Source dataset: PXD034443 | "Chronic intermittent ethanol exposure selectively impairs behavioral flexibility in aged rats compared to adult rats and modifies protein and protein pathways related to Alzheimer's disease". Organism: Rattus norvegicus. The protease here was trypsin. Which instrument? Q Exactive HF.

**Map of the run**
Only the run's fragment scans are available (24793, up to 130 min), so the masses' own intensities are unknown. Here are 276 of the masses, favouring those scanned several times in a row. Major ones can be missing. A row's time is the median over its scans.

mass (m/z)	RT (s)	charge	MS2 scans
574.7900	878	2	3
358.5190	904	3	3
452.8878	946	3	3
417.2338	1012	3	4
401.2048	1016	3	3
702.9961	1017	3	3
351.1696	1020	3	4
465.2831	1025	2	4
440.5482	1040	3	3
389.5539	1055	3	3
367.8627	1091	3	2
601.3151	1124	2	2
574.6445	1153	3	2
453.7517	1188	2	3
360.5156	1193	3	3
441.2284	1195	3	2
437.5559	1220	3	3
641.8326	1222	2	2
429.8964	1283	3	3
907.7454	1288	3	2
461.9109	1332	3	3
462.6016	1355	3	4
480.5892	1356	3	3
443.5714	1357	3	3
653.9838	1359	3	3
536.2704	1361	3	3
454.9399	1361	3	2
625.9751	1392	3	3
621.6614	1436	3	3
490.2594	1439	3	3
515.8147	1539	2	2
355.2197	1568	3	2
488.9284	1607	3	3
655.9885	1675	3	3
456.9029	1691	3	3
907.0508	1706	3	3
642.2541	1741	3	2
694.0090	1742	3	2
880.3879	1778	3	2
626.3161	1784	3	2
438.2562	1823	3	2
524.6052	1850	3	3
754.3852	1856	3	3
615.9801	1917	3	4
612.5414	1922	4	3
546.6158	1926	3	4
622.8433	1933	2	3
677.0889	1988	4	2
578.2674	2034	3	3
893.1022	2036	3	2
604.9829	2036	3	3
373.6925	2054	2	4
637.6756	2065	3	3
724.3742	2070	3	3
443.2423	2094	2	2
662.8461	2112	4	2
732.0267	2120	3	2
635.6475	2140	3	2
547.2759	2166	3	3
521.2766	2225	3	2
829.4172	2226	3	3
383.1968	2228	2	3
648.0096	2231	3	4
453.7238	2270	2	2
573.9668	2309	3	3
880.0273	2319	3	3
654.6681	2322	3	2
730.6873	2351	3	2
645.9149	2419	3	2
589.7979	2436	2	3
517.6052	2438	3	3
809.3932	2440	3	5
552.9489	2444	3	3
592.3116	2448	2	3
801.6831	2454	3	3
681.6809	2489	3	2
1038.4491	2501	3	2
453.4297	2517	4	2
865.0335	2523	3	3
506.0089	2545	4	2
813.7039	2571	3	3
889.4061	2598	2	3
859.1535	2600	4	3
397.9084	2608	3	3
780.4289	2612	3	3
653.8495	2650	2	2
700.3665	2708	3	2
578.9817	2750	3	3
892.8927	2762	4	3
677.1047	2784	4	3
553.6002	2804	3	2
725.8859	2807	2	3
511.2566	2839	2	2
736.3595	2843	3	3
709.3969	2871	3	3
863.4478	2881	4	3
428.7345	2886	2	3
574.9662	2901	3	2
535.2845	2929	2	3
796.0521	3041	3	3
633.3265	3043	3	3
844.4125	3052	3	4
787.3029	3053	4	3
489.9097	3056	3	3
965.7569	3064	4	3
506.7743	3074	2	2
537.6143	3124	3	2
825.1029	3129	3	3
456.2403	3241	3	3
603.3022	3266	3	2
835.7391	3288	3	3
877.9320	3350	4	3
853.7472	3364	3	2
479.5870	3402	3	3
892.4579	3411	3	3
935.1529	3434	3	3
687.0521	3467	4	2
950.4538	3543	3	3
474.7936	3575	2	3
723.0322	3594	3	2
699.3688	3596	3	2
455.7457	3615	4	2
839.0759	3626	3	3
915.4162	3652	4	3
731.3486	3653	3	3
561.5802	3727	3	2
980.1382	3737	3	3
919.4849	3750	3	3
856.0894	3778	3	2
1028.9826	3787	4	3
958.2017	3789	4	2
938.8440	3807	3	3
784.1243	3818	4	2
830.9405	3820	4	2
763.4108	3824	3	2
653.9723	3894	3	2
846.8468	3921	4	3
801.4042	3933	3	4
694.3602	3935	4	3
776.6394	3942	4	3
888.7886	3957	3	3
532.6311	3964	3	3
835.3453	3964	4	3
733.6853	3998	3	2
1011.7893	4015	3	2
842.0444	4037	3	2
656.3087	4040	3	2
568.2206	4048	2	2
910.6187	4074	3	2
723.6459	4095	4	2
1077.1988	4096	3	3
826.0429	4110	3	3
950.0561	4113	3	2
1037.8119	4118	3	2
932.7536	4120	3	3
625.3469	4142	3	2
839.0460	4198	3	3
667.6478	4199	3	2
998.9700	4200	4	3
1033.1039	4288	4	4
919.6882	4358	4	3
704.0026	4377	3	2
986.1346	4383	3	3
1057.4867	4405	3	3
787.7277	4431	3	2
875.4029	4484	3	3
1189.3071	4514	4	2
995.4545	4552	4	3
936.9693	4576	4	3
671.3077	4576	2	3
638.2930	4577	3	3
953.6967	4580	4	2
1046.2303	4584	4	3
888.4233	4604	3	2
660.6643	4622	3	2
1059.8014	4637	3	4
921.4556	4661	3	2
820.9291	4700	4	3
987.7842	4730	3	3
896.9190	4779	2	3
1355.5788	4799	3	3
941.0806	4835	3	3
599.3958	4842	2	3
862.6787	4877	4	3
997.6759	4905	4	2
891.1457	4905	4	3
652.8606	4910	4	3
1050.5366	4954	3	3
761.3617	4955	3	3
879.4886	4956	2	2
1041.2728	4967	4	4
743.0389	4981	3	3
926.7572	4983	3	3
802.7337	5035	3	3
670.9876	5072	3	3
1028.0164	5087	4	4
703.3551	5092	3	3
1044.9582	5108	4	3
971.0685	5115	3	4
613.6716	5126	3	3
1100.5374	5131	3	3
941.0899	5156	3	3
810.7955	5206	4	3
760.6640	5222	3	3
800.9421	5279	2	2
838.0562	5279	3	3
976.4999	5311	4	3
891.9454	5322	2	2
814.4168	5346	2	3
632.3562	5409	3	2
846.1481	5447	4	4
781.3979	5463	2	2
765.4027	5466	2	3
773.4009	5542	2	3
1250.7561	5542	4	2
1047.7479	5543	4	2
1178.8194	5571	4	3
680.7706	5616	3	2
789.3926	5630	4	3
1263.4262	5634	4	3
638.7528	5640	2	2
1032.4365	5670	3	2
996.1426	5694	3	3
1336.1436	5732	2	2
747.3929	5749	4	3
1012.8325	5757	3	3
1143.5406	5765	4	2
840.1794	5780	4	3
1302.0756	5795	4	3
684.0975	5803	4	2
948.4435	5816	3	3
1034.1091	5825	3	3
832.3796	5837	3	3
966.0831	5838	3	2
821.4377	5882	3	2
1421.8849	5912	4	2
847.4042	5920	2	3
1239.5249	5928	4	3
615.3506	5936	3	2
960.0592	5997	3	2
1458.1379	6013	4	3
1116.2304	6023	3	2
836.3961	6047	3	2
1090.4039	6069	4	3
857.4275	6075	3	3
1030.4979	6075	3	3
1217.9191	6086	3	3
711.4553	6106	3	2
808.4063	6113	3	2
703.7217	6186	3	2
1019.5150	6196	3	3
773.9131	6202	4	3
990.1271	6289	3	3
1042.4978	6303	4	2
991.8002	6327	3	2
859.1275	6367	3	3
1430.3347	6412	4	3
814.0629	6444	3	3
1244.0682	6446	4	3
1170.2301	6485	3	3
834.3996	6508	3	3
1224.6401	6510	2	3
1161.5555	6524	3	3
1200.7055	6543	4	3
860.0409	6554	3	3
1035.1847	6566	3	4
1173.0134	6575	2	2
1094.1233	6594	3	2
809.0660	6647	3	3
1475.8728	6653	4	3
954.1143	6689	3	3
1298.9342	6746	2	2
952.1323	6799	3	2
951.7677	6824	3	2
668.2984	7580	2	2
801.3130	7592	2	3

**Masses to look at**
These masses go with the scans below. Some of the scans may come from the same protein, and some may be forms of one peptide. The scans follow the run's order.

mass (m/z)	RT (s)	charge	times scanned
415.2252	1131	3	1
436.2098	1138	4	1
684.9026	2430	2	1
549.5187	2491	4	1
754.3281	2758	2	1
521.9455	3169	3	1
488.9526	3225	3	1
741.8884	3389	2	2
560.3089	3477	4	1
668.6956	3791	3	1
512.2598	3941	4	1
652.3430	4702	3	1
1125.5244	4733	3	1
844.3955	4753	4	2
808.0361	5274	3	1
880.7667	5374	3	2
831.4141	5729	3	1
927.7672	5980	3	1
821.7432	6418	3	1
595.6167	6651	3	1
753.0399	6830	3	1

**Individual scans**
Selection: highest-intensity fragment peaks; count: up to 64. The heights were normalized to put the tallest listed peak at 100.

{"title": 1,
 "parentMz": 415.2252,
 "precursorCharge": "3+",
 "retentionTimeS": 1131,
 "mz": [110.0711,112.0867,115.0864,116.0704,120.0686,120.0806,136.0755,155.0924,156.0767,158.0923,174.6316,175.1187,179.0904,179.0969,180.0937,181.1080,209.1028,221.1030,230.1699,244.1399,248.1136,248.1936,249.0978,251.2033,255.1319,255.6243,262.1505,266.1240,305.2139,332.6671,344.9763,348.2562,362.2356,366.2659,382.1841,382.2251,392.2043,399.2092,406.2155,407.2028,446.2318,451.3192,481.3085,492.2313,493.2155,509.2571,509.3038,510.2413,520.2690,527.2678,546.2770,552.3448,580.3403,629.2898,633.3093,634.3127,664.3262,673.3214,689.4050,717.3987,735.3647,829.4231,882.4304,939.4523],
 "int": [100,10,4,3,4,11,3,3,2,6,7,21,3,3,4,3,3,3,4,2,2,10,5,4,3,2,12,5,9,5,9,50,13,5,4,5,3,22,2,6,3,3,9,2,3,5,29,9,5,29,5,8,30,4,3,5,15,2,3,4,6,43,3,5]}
Top hit: (+304.21)-GFAHQHSR
Est. probability: 99%
From: non-specific serine/threonine protein kinase (Stk25, A0A8I5ZQ80)
Fragment ions: 110.07 imm(H) | 112.09 imm(R-NH3) | 120.08 imm(F) | 158.09 y1-NH3 | 175.12 y1 | 181.11 internal AH-CO | 209.10 internal AH | 244.14 y2-H2O | 255.13 y4-H2O++ | 255.62 y4-NH3++ | 262.15 y2 | 266.12 internal HQ | 305.21 whole tag | 332.67 y5++ | 362.24 b1 | 382.18 y3-NH3 | 399.21 y3 | 481.31 a2 | 509.26 y4-H2O | 509.30 b2 | 510.24 y4-NH3 | 527.27 y4 | 552.34 a3 | 580.34 b3 | 664.33 y5 | 689.41 a4 | 717.40 b4 | 735.36 y6 | 882.43 y7

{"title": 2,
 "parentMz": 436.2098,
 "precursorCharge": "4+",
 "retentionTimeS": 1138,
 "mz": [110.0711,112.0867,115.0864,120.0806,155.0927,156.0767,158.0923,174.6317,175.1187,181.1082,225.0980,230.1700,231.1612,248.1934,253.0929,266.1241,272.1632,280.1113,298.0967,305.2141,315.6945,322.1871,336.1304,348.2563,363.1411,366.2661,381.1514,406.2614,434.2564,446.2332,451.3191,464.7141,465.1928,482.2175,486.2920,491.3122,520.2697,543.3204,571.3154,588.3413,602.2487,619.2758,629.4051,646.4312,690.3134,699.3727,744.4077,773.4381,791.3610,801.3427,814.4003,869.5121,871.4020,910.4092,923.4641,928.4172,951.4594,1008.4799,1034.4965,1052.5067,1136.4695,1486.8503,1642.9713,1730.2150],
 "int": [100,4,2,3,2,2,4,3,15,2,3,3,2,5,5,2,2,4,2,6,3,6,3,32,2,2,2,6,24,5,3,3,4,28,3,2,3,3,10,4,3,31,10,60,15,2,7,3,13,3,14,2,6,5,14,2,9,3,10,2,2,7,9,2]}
Top hit: (+304.21)-EHQDHTAHC(+57.02)FR
Est. probability: 99%
From: ATP-binding cassette, subfamily A (ABC1), member 8a (Abca8a, D3ZCF8)
Fragment ions: 110.07 imm(H) | 112.09 imm(R-NH3) | 120.08 imm(F) | 158.09 y1-NH3 | 175.12 y1 | 225.10 internal DH-CO | 253.09 internal DH | 266.12 internal HQ | 298.10 internal HC(+57.02) | 305.21 whole tag | 322.19 y2 | 381.15 internal HQD | 406.26 a1 | 434.26 b1 | 464.71 y7++ | 465.19 y3-NH3 | 482.22 y3 | 543.32 a2 | 571.32 b2 | 602.25 y4-NH3 | 619.28 y4 | 690.31 y5 | 699.37 b3 | 791.36 y6 | 814.40 b4 | 910.41 y7-H2O | 923.46 a5 | 928.42 y7 | 951.46 b5 | 1034.50 b6-H2O | 1052.51 b6

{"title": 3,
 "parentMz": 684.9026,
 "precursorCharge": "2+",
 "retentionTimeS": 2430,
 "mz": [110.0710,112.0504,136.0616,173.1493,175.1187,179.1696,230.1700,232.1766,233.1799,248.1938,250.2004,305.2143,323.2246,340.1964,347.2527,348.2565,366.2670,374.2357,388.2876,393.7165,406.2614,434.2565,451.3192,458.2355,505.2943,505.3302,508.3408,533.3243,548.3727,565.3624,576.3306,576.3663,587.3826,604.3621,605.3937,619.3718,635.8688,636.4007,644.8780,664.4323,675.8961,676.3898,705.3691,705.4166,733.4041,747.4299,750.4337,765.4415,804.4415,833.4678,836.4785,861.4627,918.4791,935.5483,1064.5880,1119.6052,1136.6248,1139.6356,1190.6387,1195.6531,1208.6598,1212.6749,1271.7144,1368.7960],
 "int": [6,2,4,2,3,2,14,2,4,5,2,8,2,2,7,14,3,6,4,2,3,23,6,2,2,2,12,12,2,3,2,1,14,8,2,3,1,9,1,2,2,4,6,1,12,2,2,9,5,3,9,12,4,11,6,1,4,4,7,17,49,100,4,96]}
Top hit: (+304.21)-EVAEQGK(+304.21)
Est. probability: 99%
From: Disks large homolog 4 (Dlg4, P31016)
Fragment ions: 305.21 whole tag | 406.26 a1 | 434.26 b1 | 451.32 y1 | 505.33 a2 | 508.34 y2 | 533.32 b2 | 576.37 a3 | 604.36 b3 | 619.37 y3-NH3 | 636.40 y3 | 675.90 prec-H2O++ | 676.39 prec-NH3++ | 733.40 b4 | 747.43 y4-H2O | 765.44 y4 | 833.47 a5 | 836.48 y5 | 861.46 b5 | 918.48 b6 | 935.55 y6 | 1368.80 prec

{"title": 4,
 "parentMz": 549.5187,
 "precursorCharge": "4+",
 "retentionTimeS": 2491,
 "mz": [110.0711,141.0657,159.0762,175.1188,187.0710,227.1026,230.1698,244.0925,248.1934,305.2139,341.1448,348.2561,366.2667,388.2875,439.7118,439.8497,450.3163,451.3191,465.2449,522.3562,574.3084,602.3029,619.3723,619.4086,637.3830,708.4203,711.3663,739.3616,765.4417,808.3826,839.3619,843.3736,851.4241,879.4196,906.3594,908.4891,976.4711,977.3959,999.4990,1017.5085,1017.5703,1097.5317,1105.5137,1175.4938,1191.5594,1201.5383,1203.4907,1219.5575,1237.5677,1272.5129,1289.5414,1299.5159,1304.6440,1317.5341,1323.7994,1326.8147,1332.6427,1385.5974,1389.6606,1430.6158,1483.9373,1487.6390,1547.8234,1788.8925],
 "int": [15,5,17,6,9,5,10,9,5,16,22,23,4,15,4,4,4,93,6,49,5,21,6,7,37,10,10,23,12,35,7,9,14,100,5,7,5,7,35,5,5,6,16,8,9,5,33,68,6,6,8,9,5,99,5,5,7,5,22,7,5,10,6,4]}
Top hit: (+304.21)-C(+57.02)HHS(+79.97)APENLGADAK(+304.21)
Est. probability: 99%
From: Rho guanine nucleotide exchange factor 4 (Arhgef4, D3ZKB4)
Fragment ions: 110.07 imm(H) | 159.08 internal AD-CO | 187.07 internal AD | 227.10 internal PE | 244.09 internal EN | 305.21 whole tag | 341.14 internal PEN | 439.85 b8+++ | 451.32 y1 | 465.24 b1 | 522.36 y2 | 574.31 a2 | 602.30 b2 | 619.37 y3-H2O | 637.38 y3 | 708.42 y4 | 711.37 a3 | 739.36 b3 | 765.44 y5 | 808.38 b4-H3PO4 | 879.42 b5-H3PO4 | 906.36 b4 | 976.47 b6-H3PO4 | 977.40 b5 | 1105.51 b7-H3PO4 | 1175.49 a7 | 1203.49 b7 | 1219.56 b8-H3PO4 | 1289.54 a8 | 1299.52 b8-H2O | 1317.53 b8 | 1332.64 b9-H3PO4 | 1389.66 b10-H3PO4 | 1430.62 b9 | 1487.64 b10

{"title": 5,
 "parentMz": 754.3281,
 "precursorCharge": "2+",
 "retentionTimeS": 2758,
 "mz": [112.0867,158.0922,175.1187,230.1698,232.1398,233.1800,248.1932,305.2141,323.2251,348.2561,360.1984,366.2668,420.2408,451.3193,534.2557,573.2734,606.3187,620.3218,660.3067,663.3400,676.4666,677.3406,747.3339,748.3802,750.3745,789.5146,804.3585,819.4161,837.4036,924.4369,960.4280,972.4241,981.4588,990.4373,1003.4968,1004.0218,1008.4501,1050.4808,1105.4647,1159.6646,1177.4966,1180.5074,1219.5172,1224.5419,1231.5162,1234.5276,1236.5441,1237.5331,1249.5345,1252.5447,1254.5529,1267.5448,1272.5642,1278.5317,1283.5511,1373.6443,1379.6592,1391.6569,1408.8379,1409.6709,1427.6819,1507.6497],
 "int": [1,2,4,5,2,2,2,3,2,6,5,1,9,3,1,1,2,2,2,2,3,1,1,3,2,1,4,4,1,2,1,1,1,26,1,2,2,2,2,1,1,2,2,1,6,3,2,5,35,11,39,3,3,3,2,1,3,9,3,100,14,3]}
Top hit: (+304.21)-DWGSSSGS(+79.97)QGR
Est. probability: 99%
From: Disks large homolog 4 (Dlg4, P31016)
Fragment ions: 112.09 imm(R-NH3) | 158.09 y1-NH3 | 175.12 y1 | 232.14 y2 | 305.21 whole tag | 360.20 y3 | 420.24 b1 | 573.27 y6-H3PO4 | 606.32 b2 | 660.31 y7-H3PO4 | 663.34 b3 | 747.33 y8-H3PO4 | 750.37 b4 | 804.36 y9-H3PO4 | 837.40 b5 | 924.44 b6 | 981.46 b7 | 990.44 y10-H3PO4 | 1050.48 b8-H3PO4 | 1507.65 prec

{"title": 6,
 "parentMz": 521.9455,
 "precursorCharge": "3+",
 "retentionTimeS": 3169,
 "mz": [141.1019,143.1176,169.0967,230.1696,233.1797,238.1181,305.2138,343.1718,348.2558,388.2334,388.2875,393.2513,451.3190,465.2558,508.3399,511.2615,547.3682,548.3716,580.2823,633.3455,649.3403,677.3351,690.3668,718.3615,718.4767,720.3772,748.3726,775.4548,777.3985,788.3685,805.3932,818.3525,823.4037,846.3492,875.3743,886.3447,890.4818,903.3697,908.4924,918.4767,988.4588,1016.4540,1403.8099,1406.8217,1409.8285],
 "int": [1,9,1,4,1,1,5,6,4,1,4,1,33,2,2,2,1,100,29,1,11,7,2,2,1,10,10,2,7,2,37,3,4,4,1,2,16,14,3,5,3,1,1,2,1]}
Top hit: unknown

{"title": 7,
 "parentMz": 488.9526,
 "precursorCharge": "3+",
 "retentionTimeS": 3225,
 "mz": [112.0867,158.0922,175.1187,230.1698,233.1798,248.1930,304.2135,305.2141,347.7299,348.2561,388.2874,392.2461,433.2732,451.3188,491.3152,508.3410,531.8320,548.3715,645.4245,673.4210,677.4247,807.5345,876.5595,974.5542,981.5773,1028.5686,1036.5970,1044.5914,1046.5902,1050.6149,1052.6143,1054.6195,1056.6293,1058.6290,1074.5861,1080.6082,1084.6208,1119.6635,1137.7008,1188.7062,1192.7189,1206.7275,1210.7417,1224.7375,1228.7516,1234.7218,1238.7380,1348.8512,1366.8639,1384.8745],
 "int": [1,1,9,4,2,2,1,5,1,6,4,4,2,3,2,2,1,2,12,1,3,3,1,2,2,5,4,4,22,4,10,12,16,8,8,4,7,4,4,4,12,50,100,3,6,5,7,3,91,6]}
Top hit: (+304.21)-SVS(+79.97)LSK(+304.21)R
Est. probability: 90%
From: TBC1 domain family member 24 (Tbc1d24, A0A0G2K5B0)
Fragment ions: 112.09 imm(R-NH3) | 158.09 y1-NH3 | 175.12 y1 | 304.21 y2++ | 305.21 whole tag | 347.73 y3++ | 392.25 b1 | 491.32 b2 | 673.42 b4-H3PO4 | 677.42 y3-NH3 | 807.53 y4 | 876.56 y5-H3PO4

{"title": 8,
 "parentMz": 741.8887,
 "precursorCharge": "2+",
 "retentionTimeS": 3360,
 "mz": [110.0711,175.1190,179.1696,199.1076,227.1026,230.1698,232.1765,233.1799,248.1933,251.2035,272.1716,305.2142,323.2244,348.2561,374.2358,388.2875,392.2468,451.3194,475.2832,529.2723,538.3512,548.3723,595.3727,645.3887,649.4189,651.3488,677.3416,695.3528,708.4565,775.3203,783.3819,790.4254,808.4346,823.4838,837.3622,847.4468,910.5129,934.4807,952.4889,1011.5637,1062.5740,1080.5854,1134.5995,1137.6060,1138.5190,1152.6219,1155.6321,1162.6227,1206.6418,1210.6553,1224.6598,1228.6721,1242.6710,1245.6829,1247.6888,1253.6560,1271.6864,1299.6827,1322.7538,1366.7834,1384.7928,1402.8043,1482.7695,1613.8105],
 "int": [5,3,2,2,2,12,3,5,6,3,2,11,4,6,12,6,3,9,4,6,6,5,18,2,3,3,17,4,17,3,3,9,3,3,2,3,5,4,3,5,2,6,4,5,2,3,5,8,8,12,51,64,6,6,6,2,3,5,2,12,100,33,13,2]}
Top hit: (+304.21)-S(+79.97)TSDIGSK(+304.21)
Est. probability: 90%
Alternatives: (+304.21)-ST(+79.97)SDIGSK(+304.21) (prob. 5%)
The fragments leave the site open.
From: RIKEN cDNA D430041D05 gene like (G2, A0A8I6GJS5)
Fragment ions for the leading candidate: 305.21 whole tag | 451.32 y1 | 475.28 b2-H3PO4 | 538.35 y2 | 595.37 y3 | 677.34 b4-H3PO4 | 708.46 y4 | 775.32 b4 | 790.43 b5-H3PO4 | 823.48 y5 | 847.45 b6-H3PO4 | 910.51 y6 | 934.48 b7-H3PO4 | 1011.56 y7 | 1482.77 prec

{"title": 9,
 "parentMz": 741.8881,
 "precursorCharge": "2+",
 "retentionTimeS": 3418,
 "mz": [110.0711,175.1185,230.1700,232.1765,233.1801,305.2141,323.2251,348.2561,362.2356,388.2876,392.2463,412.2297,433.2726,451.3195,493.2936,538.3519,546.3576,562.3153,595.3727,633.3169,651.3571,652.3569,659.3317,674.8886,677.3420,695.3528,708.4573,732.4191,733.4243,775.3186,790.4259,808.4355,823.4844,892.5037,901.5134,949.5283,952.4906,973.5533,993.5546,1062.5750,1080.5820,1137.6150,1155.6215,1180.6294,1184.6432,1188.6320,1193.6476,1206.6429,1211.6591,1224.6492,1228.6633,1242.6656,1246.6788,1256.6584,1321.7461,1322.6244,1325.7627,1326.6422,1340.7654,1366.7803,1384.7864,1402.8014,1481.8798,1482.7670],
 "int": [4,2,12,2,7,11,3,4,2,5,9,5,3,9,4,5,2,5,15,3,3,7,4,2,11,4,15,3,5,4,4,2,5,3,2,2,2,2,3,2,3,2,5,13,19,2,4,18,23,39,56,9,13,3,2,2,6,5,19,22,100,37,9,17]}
The same precursor as scan 8. A modification may sit on another residue here, which would move the fragments between the two sites. Shared peaks include scan 8's b4, y1, y2, y3, y4 and y5.
Top hit: (+304.21)-STS(+79.97)DIGSK(+304.21)
Est. probability: 90%
From: RIKEN cDNA D430041D05 gene like (G2, A0A8I6GJS5)
Fragment ions: 305.21 whole tag | 392.25 b1 | 451.32 y1 | 493.29 b2 | 538.35 y2 | 562.32 b3-H3PO4 | 595.37 y3 | 677.34 b4-H3PO4 | 708.46 y4 | 775.32 b4 | 790.43 b5-H3PO4 | 823.48 y5 | 892.50 y6-H3PO4 | 993.55 y7-H3PO4 | 1482.77 prec

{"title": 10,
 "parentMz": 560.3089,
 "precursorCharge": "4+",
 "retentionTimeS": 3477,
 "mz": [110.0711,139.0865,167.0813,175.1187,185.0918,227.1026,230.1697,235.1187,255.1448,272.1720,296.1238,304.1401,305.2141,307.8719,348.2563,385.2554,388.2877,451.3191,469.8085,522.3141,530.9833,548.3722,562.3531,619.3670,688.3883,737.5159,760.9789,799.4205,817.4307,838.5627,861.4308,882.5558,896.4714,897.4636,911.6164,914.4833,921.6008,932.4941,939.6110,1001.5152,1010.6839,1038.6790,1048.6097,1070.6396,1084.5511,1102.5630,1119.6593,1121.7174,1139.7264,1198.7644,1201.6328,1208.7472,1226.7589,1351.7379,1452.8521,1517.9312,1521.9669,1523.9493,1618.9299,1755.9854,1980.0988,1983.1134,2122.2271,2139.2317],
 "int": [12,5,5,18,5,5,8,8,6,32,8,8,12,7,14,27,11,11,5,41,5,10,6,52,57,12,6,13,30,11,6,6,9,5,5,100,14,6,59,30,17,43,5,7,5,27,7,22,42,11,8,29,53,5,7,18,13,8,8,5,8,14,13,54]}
Top hit: (+304.21)-K(+304.21)TTVTSPES(+79.97)PHLPR
Est. probability: 99%
From: Rho guanine nucleotide exchange factor 4 (Arhgef4, D3ZKB4)
Fragment ions: 110.07 imm(H) | 167.08 internal SP-H2O | 175.12 y1 | 185.09 internal SP | 227.10 internal PE | 235.12 internal PH | 255.14 y2-NH3 | 272.17 y2 | 305.21 whole tag | 385.26 y3 | 522.31 y4 | 619.37 y5 | 688.39 y6-H3PO4 | 737.52 b1 | 817.43 y7-H3PO4 | 838.56 b2 | 911.62 a3 | 914.48 y8-H3PO4 | 921.60 b3-H2O | 939.61 b3 | 1001.52 y9-H3PO4 | 1010.68 a4 | 1038.68 b4 | 1102.56 y10-H3PO4 | 1121.72 b5-H2O | 1139.73 b5 | 1198.76 a6 | 1201.63 y11-H3PO4 | 1208.75 b6-H2O | 1226.76 b6 | 1452.85 b8 | 1618.93 b10-H3PO4 | 1755.99 b11-H3PO4

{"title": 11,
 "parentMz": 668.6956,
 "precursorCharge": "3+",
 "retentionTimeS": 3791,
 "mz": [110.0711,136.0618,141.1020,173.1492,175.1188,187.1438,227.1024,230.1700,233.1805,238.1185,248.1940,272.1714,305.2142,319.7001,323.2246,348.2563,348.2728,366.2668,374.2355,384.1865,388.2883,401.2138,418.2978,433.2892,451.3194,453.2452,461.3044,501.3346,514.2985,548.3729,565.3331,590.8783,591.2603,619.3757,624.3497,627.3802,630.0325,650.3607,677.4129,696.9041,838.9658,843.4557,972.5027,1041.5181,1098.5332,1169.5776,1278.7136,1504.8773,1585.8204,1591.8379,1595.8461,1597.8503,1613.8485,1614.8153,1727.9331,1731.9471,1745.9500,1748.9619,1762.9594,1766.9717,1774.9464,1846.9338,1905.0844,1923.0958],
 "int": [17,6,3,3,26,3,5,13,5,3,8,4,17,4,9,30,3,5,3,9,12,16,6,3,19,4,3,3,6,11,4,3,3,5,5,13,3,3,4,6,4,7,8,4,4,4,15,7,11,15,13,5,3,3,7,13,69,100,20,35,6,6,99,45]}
Top hit: (+304.21)-K(+304.21)QS(+79.97)ESEIIPER
Est. probability: 98%
From: TBC1 domain family member 14 (Tbc1d14, Q5CD77)
Fragment ions: 175.12 y1 | 305.21 whole tag | 384.19 y3-NH3 | 401.21 y3 | 433.29 b2++ | 514.30 y4 | 627.38 y5 | 696.90 b7-H3PO4++ | 843.46 y7 | 972.50 y8 | 1041.52 y9-H3PO4 | 1169.58 y10-H3PO4

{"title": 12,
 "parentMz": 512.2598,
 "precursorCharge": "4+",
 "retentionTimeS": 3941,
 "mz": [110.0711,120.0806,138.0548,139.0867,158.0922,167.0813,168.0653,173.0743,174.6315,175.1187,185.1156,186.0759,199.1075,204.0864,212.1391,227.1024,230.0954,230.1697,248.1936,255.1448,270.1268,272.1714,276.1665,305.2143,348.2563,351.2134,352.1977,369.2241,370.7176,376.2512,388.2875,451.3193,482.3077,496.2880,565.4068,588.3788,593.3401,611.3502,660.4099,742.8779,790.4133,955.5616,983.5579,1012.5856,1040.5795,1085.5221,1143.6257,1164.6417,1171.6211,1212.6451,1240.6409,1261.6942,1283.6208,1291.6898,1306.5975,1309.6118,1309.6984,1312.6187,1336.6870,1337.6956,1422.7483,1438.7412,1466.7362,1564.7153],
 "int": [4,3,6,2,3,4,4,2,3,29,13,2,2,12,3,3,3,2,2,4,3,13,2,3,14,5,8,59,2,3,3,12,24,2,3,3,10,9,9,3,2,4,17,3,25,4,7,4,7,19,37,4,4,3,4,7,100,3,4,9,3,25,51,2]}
Top hit: (+304.21)-AQRPPEGMS(+79.97)PELPPR
Est. probability: 99%
From: non-specific serine/threonine protein kinase (rCG_54042, A6JB87)
Fragment ions: 158.09 y1-NH3 | 175.12 y1 | 185.12 y3++ | 199.11 internal PE-CO | 227.10 internal PE | 255.14 y2-NH3 | 272.17 y2 | 305.21 whole tag | 348.26 a1 | 351.21 y3-H2O | 352.20 y3-NH3 | 369.22 y3 | 370.72 b4-NH3++ | 376.25 b1 | 482.31 y4 | 593.34 y5-H2O | 611.35 y5 | 660.41 b3 | 790.41 b12-H3PO4++ | 955.56 a6 | 983.56 b6 | 1012.59 a7 | 1040.58 b7 | 1143.63 a8 | 1171.62 b8 | 1240.64 b9-H3PO4 | 1337.70 b10-H3PO4 | 1466.74 b11-H3PO4 | 1564.72 b11

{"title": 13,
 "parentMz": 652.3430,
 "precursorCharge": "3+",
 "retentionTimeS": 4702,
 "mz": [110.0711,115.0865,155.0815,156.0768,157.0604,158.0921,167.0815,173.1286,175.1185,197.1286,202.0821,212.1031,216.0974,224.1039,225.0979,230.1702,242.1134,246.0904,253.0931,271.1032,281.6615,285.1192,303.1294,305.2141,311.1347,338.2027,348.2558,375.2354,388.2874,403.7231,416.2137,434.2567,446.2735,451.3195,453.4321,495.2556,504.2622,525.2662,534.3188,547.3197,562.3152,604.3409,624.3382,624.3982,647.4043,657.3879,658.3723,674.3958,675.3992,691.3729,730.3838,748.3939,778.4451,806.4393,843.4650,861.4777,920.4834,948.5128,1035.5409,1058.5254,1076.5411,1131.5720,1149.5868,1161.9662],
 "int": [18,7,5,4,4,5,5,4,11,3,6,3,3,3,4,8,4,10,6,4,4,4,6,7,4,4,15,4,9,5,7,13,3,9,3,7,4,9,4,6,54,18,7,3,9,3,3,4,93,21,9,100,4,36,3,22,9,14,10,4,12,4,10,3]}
Top hit: (+304.21)-EQLMNSSLGSGTASLR
Est. probability: 99%
From: Disks large homolog 4 (Dlg4, P31016)
Fragment ions: 158.09 y1-NH3 | 175.12 y1 | 202.08 internal NS | 246.09 internal MN | 303.13 internal GSGT | 305.21 whole tag | 375.24 y3 | 434.26 b1 | 446.27 y4 | 534.32 a2 | 547.32 y5 | 562.32 b2 | 604.34 y6 | 647.40 a3 | 657.39 b3-H2O | 658.37 b3-NH3 | 675.40 b3 | 691.37 y7 | 730.38 y8-H2O | 748.39 y8 | 778.45 a4 | 806.44 b4 | 843.47 y9-H2O | 861.48 y9 | 920.48 b5 | 948.51 y10 | 1035.54 y11 | 1076.54 b7-H2O | 1131.57 y12-H2O | 1149.59 y12

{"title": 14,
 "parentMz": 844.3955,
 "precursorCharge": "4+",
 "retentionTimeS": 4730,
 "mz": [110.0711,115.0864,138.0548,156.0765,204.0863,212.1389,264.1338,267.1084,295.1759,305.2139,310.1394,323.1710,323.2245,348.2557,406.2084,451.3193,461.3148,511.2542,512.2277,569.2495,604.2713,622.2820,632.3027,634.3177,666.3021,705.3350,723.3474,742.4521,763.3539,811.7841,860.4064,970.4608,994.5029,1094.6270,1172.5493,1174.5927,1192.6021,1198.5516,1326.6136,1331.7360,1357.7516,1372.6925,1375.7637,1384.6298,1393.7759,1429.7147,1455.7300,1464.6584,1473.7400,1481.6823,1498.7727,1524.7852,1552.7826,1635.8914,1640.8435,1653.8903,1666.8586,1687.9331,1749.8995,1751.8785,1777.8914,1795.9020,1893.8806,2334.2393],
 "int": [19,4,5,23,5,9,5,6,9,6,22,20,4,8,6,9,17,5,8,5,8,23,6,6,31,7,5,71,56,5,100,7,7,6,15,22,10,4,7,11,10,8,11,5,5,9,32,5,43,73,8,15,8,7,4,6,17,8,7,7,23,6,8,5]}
Top hit: (+304.21)-RPTT(+79.97)PGPTPTT(+79.97)PPQPPDPSQPPPGPMQH
Est. probability: 45%
Alternatives: (+304.21)-RPTT(+79.97)PGPTPT(+79.97)TPPQPPDPSQPPPGPMQH (prob. 35%); (+304.21)-RPT(+79.97)TPGPTPTT(+79.97)PPQPPDPSQPPPGPMQH (prob. 10%); (+304.21)-RPT(+79.97)TPGPTPT(+79.97)TPPQPPDPSQPPPGPMQH (prob. 5%)
The fragments leave the site open.
From: E3 ubiquitin-protein ligase PPP1R11 (Ppp1r11, Q6MFY6)
Fragment ions for the leading candidate: 110.07 imm(H) | 156.08 y1 | 267.11 y2-NH3 | 305.21 whole tag | 310.14 internal PPD | 323.17 internal PPQ | 461.31 b1 | 512.23 y4 | 569.25 y5 | 622.28 internal PPDPSQ | 632.30 internal PPQPPD | 666.30 y6 | 742.45 b4-H3PO4 | 763.35 y7 | 860.41 y8 | 994.50 b6 | 1094.63 b8-H3PO4 | 1172.55 y11 | 1174.59 b8-H2O | 1192.60 b8 | 1372.69 b10-H2O | 1384.63 y13 | 1464.66 y14-NH3 | 1473.74 b11-H3PO4 | 1481.68 y14 | 1795.90 b14-H3PO4 | 1893.88 b14

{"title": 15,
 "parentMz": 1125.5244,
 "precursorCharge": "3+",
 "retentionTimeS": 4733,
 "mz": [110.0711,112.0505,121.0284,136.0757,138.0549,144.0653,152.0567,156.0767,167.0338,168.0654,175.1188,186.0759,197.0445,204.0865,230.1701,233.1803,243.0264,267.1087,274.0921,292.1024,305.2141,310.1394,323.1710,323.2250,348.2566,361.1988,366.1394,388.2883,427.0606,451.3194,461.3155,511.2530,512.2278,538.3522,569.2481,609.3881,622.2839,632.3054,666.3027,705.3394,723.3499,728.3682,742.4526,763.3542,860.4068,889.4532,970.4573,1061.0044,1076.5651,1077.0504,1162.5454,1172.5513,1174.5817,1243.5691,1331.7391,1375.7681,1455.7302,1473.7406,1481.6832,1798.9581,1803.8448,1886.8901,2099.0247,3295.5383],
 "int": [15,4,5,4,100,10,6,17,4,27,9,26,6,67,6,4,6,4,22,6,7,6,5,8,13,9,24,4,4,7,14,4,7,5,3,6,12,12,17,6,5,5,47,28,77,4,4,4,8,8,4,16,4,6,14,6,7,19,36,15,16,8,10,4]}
Top hit: (+304.21)-RPTT(+79.97)PGPTPTT(+79.97)PPQPPDPSQPPPGPMQH
Est. probability: 40%
Alternatives: (+304.21)-RPTT(+79.97)PGPT(+79.97)PTTPPQPPDPSQPPPGPMQH (prob. 20%); (+304.21)-RPTTPGPT(+79.97)PTT(+79.97)PPQPPDPSQPPPGPMQH (prob. 10%); (+304.21)-RPT(+79.97)TPGPTPTT(+79.97)PPQPPDPSQPPPGPMQH (prob. 5%)
The fragments leave the site open.
From: E3 ubiquitin-protein ligase PPP1R11 (Ppp1r11, Q6MFY6), if the peptide is right
Fragment ions for the leading candidate: 110.07 imm(H) | 156.08 y1 | 267.11 y2-NH3 | 305.21 whole tag | 310.14 internal PPD | 323.17 internal PPQ | 461.32 b1 | 512.23 y4 | 569.25 y5 | 622.28 internal PPDPSQ | 632.31 internal PPQPPD | 666.30 y6 | 742.45 b4-H3PO4 | 763.35 y7 | 860.41 y8 | 1172.55 y11 | 1473.74 b11-H3PO4 | 1481.68 y14 | 1803.84 y17 | 1886.89 y18-H3PO4

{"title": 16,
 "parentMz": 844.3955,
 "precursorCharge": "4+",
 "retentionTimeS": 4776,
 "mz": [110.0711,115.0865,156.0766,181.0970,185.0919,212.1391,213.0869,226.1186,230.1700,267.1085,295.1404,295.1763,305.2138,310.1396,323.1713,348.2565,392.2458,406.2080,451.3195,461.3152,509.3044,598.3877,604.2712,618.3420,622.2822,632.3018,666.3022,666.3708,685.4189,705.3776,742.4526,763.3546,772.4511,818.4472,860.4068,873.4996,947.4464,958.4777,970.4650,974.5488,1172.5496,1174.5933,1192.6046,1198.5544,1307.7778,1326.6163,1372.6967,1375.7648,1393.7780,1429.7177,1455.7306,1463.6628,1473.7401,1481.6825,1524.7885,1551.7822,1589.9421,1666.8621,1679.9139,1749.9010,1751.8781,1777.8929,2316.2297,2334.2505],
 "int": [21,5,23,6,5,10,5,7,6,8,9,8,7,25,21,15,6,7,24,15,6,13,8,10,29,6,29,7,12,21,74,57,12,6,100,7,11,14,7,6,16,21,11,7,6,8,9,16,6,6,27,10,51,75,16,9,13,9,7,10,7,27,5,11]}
Top hit: (+304.21)-RPTT(+79.97)PGPTPTT(+79.97)PPQPPDPSQPPPGPMQH
Est. probability: 25%
Alternatives: (+304.21)-RPTT(+79.97)PGPT(+79.97)PTTPPQPPDPSQPPPGPMQH (prob. 20%); (+304.21)-RPTT(+79.97)PGPTPT(+79.97)TPPQPPDPSQPPPGPMQH (prob. 20%); (+304.21)-RPT(+79.97)TPGPTPTT(+79.97)PPQPPDPSQPPPGPMQH (prob. 5%)
The fragments leave the site open.
From: E3 ubiquitin-protein ligase PPP1R11 (Ppp1r11, Q6MFY6), if the peptide is right
Fragment ions for the leading candidate: 110.07 imm(H) | 156.08 y1 | 185.09 internal PS | 213.09 internal PD | 226.12 internal PQ | 267.11 y2-NH3 | 305.21 whole tag | 310.14 internal PPD | 323.17 internal PPQ | 461.32 b1 | 622.28 internal PPDPSQ | 632.30 internal PPQPPD | 666.30 y6 | 742.45 b4-H3PO4 | 763.35 y7 | 860.41 y8 | 947.45 b14++ | 1172.55 y11 | 1174.59 b8-H2O | 1192.60 b8 | 1372.70 b10-H2O | 1463.66 y14-H2O | 1473.74 b11-H3PO4 | 1481.68 y14

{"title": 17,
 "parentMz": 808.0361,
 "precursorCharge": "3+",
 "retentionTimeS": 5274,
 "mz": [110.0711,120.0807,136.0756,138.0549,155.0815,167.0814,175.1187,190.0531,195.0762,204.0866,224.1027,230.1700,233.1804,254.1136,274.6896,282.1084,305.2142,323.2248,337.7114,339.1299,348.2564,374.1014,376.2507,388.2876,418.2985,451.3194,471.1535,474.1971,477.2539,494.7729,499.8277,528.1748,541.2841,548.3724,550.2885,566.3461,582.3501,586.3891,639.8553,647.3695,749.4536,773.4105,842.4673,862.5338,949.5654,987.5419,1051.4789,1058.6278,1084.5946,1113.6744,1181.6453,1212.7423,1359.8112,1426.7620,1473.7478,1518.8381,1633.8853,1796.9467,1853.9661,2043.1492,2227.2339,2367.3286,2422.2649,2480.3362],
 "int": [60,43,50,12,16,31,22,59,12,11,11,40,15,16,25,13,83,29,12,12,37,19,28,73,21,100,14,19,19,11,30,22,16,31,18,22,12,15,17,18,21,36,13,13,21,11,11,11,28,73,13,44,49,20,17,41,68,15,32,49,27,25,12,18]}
Top hit: (+42.01)-M(+15.99)DS(+79.97)PGYNC(+57.02)FVDK(+304.21)DK(+304.21)
Est. probability: 99%
From: TBC1 domain family member 24 (Tbc1d24, A0A0G2K5B0)
Fragment ions: 120.08 imm(F) | 136.08 imm(Y) | 190.05 b1 | 305.21 whole tag | 374.10 b3-H3PO4 | 451.32 y1 | 471.15 b4-H3PO4 | 499.83 y3++ | 528.17 b5-H3PO4 | 566.35 y2 | 1113.67 y4 | 1212.74 y5 | 1359.81 y6 | 1633.89 y8 | 1796.95 y9 | 1853.97 y10

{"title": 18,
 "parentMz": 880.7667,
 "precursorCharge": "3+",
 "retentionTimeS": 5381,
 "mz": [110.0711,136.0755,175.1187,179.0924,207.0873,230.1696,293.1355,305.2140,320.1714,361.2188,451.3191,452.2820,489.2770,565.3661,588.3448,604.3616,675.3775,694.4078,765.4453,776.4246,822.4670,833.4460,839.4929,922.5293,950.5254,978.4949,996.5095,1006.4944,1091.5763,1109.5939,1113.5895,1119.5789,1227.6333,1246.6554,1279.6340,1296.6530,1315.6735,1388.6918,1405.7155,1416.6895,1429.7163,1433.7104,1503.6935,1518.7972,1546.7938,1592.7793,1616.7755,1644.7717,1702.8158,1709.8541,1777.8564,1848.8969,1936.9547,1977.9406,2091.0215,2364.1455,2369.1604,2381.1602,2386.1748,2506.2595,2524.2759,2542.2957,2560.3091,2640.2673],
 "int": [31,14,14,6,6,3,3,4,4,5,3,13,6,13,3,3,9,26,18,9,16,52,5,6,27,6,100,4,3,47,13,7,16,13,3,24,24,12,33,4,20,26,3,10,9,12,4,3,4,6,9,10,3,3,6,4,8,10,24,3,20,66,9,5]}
Top hit: (+304.21)-FIEAGQYNS(+79.97)HLYGTSVQSVR
Est. probability: 99%
From: Disks large homolog 4 (Dlg4, P31016)
Fragment ions: 110.07 imm(H) | 136.08 imm(Y) | 175.12 y1 | 305.21 whole tag | 361.22 y3 | 452.28 b1 | 489.28 y4 | 565.37 b2 | 588.34 y5 | 675.38 y6 | 694.41 b3 | 765.45 b4 | 776.42 y7 | 822.47 b5 | 833.45 y8 | 922.53 a6 | 950.53 b6 | 978.49 y9-H2O | 996.51 y9 | 1091.58 y10-H2O | 1109.59 y10 | 1113.59 b7 | 1227.63 b8 | 1246.66 y11 | 1296.65 b9-H3PO4 | 1315.67 y12-H3PO4 | 1429.72 y13-H3PO4 | 1433.71 b10-H3PO4 | 1546.79 b11-H3PO4 | 1592.78 y14-H3PO4 | 1616.78 a11 | 1644.77 b11 | 1709.85 b12-H3PO4 | 1777.86 y16-H3PO4 | 1848.90 y17-H3PO4 | 1977.94 y18-H3PO4 | 2091.02 y19-H3PO4 | 2640.27 prec

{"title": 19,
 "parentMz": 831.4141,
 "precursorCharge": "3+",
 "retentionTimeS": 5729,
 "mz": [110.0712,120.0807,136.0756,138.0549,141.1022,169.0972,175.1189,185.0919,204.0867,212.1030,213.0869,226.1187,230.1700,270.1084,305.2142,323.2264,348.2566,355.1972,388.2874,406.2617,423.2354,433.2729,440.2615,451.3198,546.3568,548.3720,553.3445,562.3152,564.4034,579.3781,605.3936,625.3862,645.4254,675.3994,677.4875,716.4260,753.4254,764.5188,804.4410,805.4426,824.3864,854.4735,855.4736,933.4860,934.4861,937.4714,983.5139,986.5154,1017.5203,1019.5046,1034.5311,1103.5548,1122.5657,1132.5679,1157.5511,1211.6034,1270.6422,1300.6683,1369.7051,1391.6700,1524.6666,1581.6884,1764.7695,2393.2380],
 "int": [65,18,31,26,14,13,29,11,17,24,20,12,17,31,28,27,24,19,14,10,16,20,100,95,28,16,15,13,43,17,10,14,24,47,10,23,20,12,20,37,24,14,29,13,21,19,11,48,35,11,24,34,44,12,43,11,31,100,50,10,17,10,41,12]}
Top hit: (+304.21)-TSS(+79.97)PANLHPALQAVQSAMER
Est. probability: 60%
Alternatives: (+304.21)-TS(+79.97)SPANLHPALQAVQSAMER (prob. 30%)
The fragments leave the site open.
From: Ciliary rootlet coiled-coil, rootletin family member 2 (Crocc2, A0A8I6ABS7)
Fragment ions for the leading candidate: 110.07 imm(H) | 175.12 y1 | 305.21 whole tag | 406.26 b1 | 562.32 b3-H3PO4 | 1132.57 y10 | 1300.67 y12

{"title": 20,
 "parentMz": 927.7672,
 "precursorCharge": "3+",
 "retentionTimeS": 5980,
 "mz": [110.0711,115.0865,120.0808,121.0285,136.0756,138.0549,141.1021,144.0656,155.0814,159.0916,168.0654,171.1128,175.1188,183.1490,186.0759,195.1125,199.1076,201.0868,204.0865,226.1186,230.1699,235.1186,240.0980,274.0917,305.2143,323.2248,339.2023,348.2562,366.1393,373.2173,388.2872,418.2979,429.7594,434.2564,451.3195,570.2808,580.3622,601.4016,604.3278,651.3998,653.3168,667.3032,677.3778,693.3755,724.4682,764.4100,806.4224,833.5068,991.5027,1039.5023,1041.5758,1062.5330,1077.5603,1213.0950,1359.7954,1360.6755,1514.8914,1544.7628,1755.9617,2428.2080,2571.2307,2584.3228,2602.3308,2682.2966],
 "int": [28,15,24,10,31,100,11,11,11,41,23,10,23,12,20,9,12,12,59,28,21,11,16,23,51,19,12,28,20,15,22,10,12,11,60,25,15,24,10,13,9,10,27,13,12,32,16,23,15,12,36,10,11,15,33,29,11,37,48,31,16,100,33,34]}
Top hit: (+304.21)-SRQS(+79.97)LNS(+79.97)PSPGETEMDLLVTR
Est. probability: 50%
Alternatives: (+304.21)-S(+79.97)RQSLNS(+79.97)PSPGETEMDLLVTR (prob. 35%)
The fragments leave the site open.
From: RIKEN cDNA D430041D05 gene like (G2, A0A8I6GJS5)
Fragment ions for the leading candidate: 175.12 y1 | 305.21 whole tag | 373.22 b4-H3PO4++ | 429.76 b5-H3PO4++ | 570.28 b7-H3PO4++ | 601.40 y5 | 1077.56 y9 | 1360.68 y12 | 1544.76 y14

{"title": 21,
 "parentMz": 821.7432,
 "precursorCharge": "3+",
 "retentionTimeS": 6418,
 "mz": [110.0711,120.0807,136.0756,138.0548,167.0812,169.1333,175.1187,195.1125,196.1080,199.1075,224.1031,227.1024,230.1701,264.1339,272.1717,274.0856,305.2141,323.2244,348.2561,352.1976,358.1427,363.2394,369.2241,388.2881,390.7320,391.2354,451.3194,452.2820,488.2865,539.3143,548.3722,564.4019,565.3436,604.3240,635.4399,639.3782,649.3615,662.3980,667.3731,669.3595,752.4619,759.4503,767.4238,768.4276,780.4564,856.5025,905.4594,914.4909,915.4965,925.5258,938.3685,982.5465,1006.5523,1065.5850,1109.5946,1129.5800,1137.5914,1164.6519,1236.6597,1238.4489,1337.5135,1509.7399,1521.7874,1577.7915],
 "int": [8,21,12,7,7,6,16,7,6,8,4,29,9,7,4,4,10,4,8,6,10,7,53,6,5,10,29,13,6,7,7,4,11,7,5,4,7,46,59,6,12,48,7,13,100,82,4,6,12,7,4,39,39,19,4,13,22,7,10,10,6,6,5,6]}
Top hit: (+304.21)-FSQLPEMVM(+15.99)GS(+79.97)PPPPVPPR
Est. probability: 99%
From: RIKEN cDNA D430041D05 gene like (G2, A0A8I6GJS5)
Fragment ions: 120.08 imm(F) | 175.12 y1 | 195.11 internal PP | 199.11 internal PE-CO | 227.10 internal PE | 272.17 y2 | 305.21 whole tag | 352.20 y3-NH3 | 358.14 internal PEM | 369.22 y3 | 391.24 internal PPPV | 452.28 b1 | 488.29 internal PPPPV | 539.31 b2 | 565.34 y5 | 639.38 a3 | 649.36 b3-H2O | 662.40 y6 | 667.37 b3 | 752.46 a4 | 759.45 y7 | 780.46 b4 | 856.50 y8 | 925.53 y9-H3PO4 | 982.55 y10-H3PO4 | 1006.55 b6 | 1109.59 a7 | 1129.58 y11-H3PO4 | 1137.59 b7 | 1236.66 b8 | 1509.74 b11-H3PO4

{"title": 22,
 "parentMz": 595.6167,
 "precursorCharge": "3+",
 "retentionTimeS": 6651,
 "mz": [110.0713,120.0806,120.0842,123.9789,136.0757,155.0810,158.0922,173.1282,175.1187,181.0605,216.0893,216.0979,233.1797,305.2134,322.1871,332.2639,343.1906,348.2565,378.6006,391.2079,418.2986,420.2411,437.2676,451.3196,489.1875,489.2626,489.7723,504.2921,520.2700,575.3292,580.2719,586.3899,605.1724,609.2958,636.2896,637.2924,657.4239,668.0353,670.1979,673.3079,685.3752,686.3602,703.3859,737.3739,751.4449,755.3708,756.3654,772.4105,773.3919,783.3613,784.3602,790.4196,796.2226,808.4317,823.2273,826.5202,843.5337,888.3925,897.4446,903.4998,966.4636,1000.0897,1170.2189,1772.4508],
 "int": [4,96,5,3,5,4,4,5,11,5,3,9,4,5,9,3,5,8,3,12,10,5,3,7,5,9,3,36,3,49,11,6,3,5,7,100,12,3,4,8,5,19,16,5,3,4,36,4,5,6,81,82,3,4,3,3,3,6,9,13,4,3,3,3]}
Top hit: (+304.21)-DC(+57.02)GFLSQALS(+79.97)FR
Est. probability: 99%
From: Disks large homolog 4 (Dlg4, P31016)
Fragment ions: 120.08 imm(F) | 158.09 y1-NH3 | 175.12 y1 | 216.10 internal SQ | 305.21 whole tag | 322.19 y2 | 391.21 y3-H3PO4 | 420.24 b1 | 489.19 y3 | 504.29 y4-H3PO4 | 575.33 y5-H3PO4 | 580.27 b2 | 609.30 a3 | 637.29 b3 | 673.31 y5 | 703.39 y6-H3PO4 | 756.37 a4 | 783.36 y6-H2O | 784.36 b4 | 790.42 y7-H3PO4 | 888.39 y7 | 897.44 b5 | 903.50 y8-H3PO4 | 966.46 b6-H2O

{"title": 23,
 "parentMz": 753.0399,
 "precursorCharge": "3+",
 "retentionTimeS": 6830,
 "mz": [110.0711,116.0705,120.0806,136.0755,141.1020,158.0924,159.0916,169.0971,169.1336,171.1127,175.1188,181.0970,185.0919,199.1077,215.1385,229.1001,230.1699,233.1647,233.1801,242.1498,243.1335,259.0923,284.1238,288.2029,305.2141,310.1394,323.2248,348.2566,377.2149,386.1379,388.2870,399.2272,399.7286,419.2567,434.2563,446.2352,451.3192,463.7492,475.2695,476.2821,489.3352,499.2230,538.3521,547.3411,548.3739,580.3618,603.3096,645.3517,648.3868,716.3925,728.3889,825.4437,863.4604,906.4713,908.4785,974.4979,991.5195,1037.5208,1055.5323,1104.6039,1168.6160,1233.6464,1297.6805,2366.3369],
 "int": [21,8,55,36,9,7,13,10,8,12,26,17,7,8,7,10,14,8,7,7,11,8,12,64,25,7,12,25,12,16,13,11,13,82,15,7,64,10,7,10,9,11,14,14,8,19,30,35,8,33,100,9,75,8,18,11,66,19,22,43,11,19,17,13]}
Top hit: (+304.21)-NPET(+79.97)PTELQFIEADLR
Est. probability: 98%
From: Spectrin repeat containing nuclear envelope protein 1 (Syne1, A0ABK0LEP2)
Fragment ions: 120.08 imm(F) | 158.09 y1-NH3 | 171.11 internal PT-CO | 175.12 y1 | 181.10 internal PT-H2O | 199.11 internal PT | 215.14 internal EL-CO | 242.15 internal LQ | 243.13 internal EL | 288.20 y2 | 305.21 whole tag | 419.26 b1 | 603.31 y5 | 645.35 b3 | 716.39 y6 | 728.39 b4-H3PO4 | 825.44 b5-H3PO4 | 863.46 y7 | 974.50 y8-NH3 | 991.52 y8 | 1055.53 b7-H3PO4 | 1104.60 y9 | 1168.62 b8-H3PO4 | 1233.65 y10

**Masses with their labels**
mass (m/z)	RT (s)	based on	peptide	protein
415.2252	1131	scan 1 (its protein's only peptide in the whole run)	(+304.21)-GFAHQHSR	Stk25 (rests on one peptide)
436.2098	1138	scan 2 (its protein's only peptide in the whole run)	(+304.21)-EHQDHTAHC(+57.02)FR	Abca8a (rests on one peptide)
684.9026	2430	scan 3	(+304.21)-EVAEQGK(+304.21)	Dlg4
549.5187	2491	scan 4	(+304.21)-C(+57.02)HHS(+79.97)APENLGADAK(+304.21)	Arhgef4
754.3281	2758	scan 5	(+304.21)-DWGSSSGS(+79.97)QGR	Dlg4
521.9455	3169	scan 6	not assigned	-
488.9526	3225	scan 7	(+304.21)-SVS(+79.97)LSK(+304.21)R	Tbc1d24
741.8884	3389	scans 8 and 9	(+304.21)-S(+79.97)TSDIGSK(+304.21) (site uncertain)	RIKEN cDNA D430041D05 gene like (A0A8I6GJS5)
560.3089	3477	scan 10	(+304.21)-K(+304.21)TTVTSPES(+79.97)PHLPR	Arhgef4
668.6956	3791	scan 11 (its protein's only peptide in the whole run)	(+304.21)-K(+304.21)QS(+79.97)ESEIIPER	Tbc1d14 (rests on one peptide)
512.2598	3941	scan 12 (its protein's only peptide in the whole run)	(+304.21)-AQRPPEGMS(+79.97)PELPPR	non-specific serine/threonine protein kinase (A6JB87) (rests on one peptide)
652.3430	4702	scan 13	(+304.21)-EQLMNSSLGSGTASLR	Dlg4
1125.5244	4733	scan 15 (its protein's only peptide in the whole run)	(+304.21)-RPTT(+79.97)PGPTPTT(+79.97)PPQPPDPSQPPPGPMQH (only a guess)	Ppp1r11, if the peptide is right (rests on one peptide)
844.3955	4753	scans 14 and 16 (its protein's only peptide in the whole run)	(+304.21)-RPTT(+79.97)PGPTPTT(+79.97)PPQPPDPSQPPPGPMQH (site uncertain)	Ppp1r11 (rests on one peptide)
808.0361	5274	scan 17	(+42.01)-M(+15.99)DS(+79.97)PGYNC(+57.02)FVDK(+304.21)DK(+304.21)	Tbc1d24
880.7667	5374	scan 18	(+304.21)-FIEAGQYNS(+79.97)HLYGTSVQSVR	Dlg4
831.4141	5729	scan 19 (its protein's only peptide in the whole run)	(+304.21)-TSS(+79.97)PANLHPALQAVQSAMER (site uncertain)	Crocc2 (rests on one peptide)
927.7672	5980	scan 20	(+304.21)-SRQS(+79.97)LNS(+79.97)PSPGETEMDLLVTR (site uncertain)	RIKEN cDNA D430041D05 gene like (A0A8I6GJS5)
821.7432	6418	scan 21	(+304.21)-FSQLPEMVM(+15.99)GS(+79.97)PPPPVPPR	RIKEN cDNA D430041D05 gene like (A0A8I6GJS5)
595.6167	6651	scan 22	(+304.21)-DC(+57.02)GFLSQALS(+79.97)FR	Dlg4
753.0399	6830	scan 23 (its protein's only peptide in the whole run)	(+304.21)-NPET(+79.97)PTELQFIEADLR	Syne1 (rests on one peptide)

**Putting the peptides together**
- Scans 3, 5, 13, 18 and 22: 5 peptides of Disks large homolog 4 (Dlg4, P31016). These scans cover residues 409-424, 444-455, 506-516 and 598-624 of its 724 residues.
- Scans 4 and 10: 2 peptides of Rho guanine nucleotide exchange factor 4 (Arhgef4, D3ZKB4). These scans cover residues 274-287 and 1165-1178 of its 1751 residues.
- Scans 7 and 17: 2 peptides of TBC1 domain family member 24 (Tbc1d24, A0A0G2K5B0). These scans cover residues 1-14 and 322-328 of its 562 residues.
- Scans 8, 9, 20 and 21: 3 peptides of RIKEN cDNA D430041D05 gene like (G2, A0A8I6GJS5). These scans cover residues 1772-1792, 1926-1944 and 1956-1963 of its 2148 residues.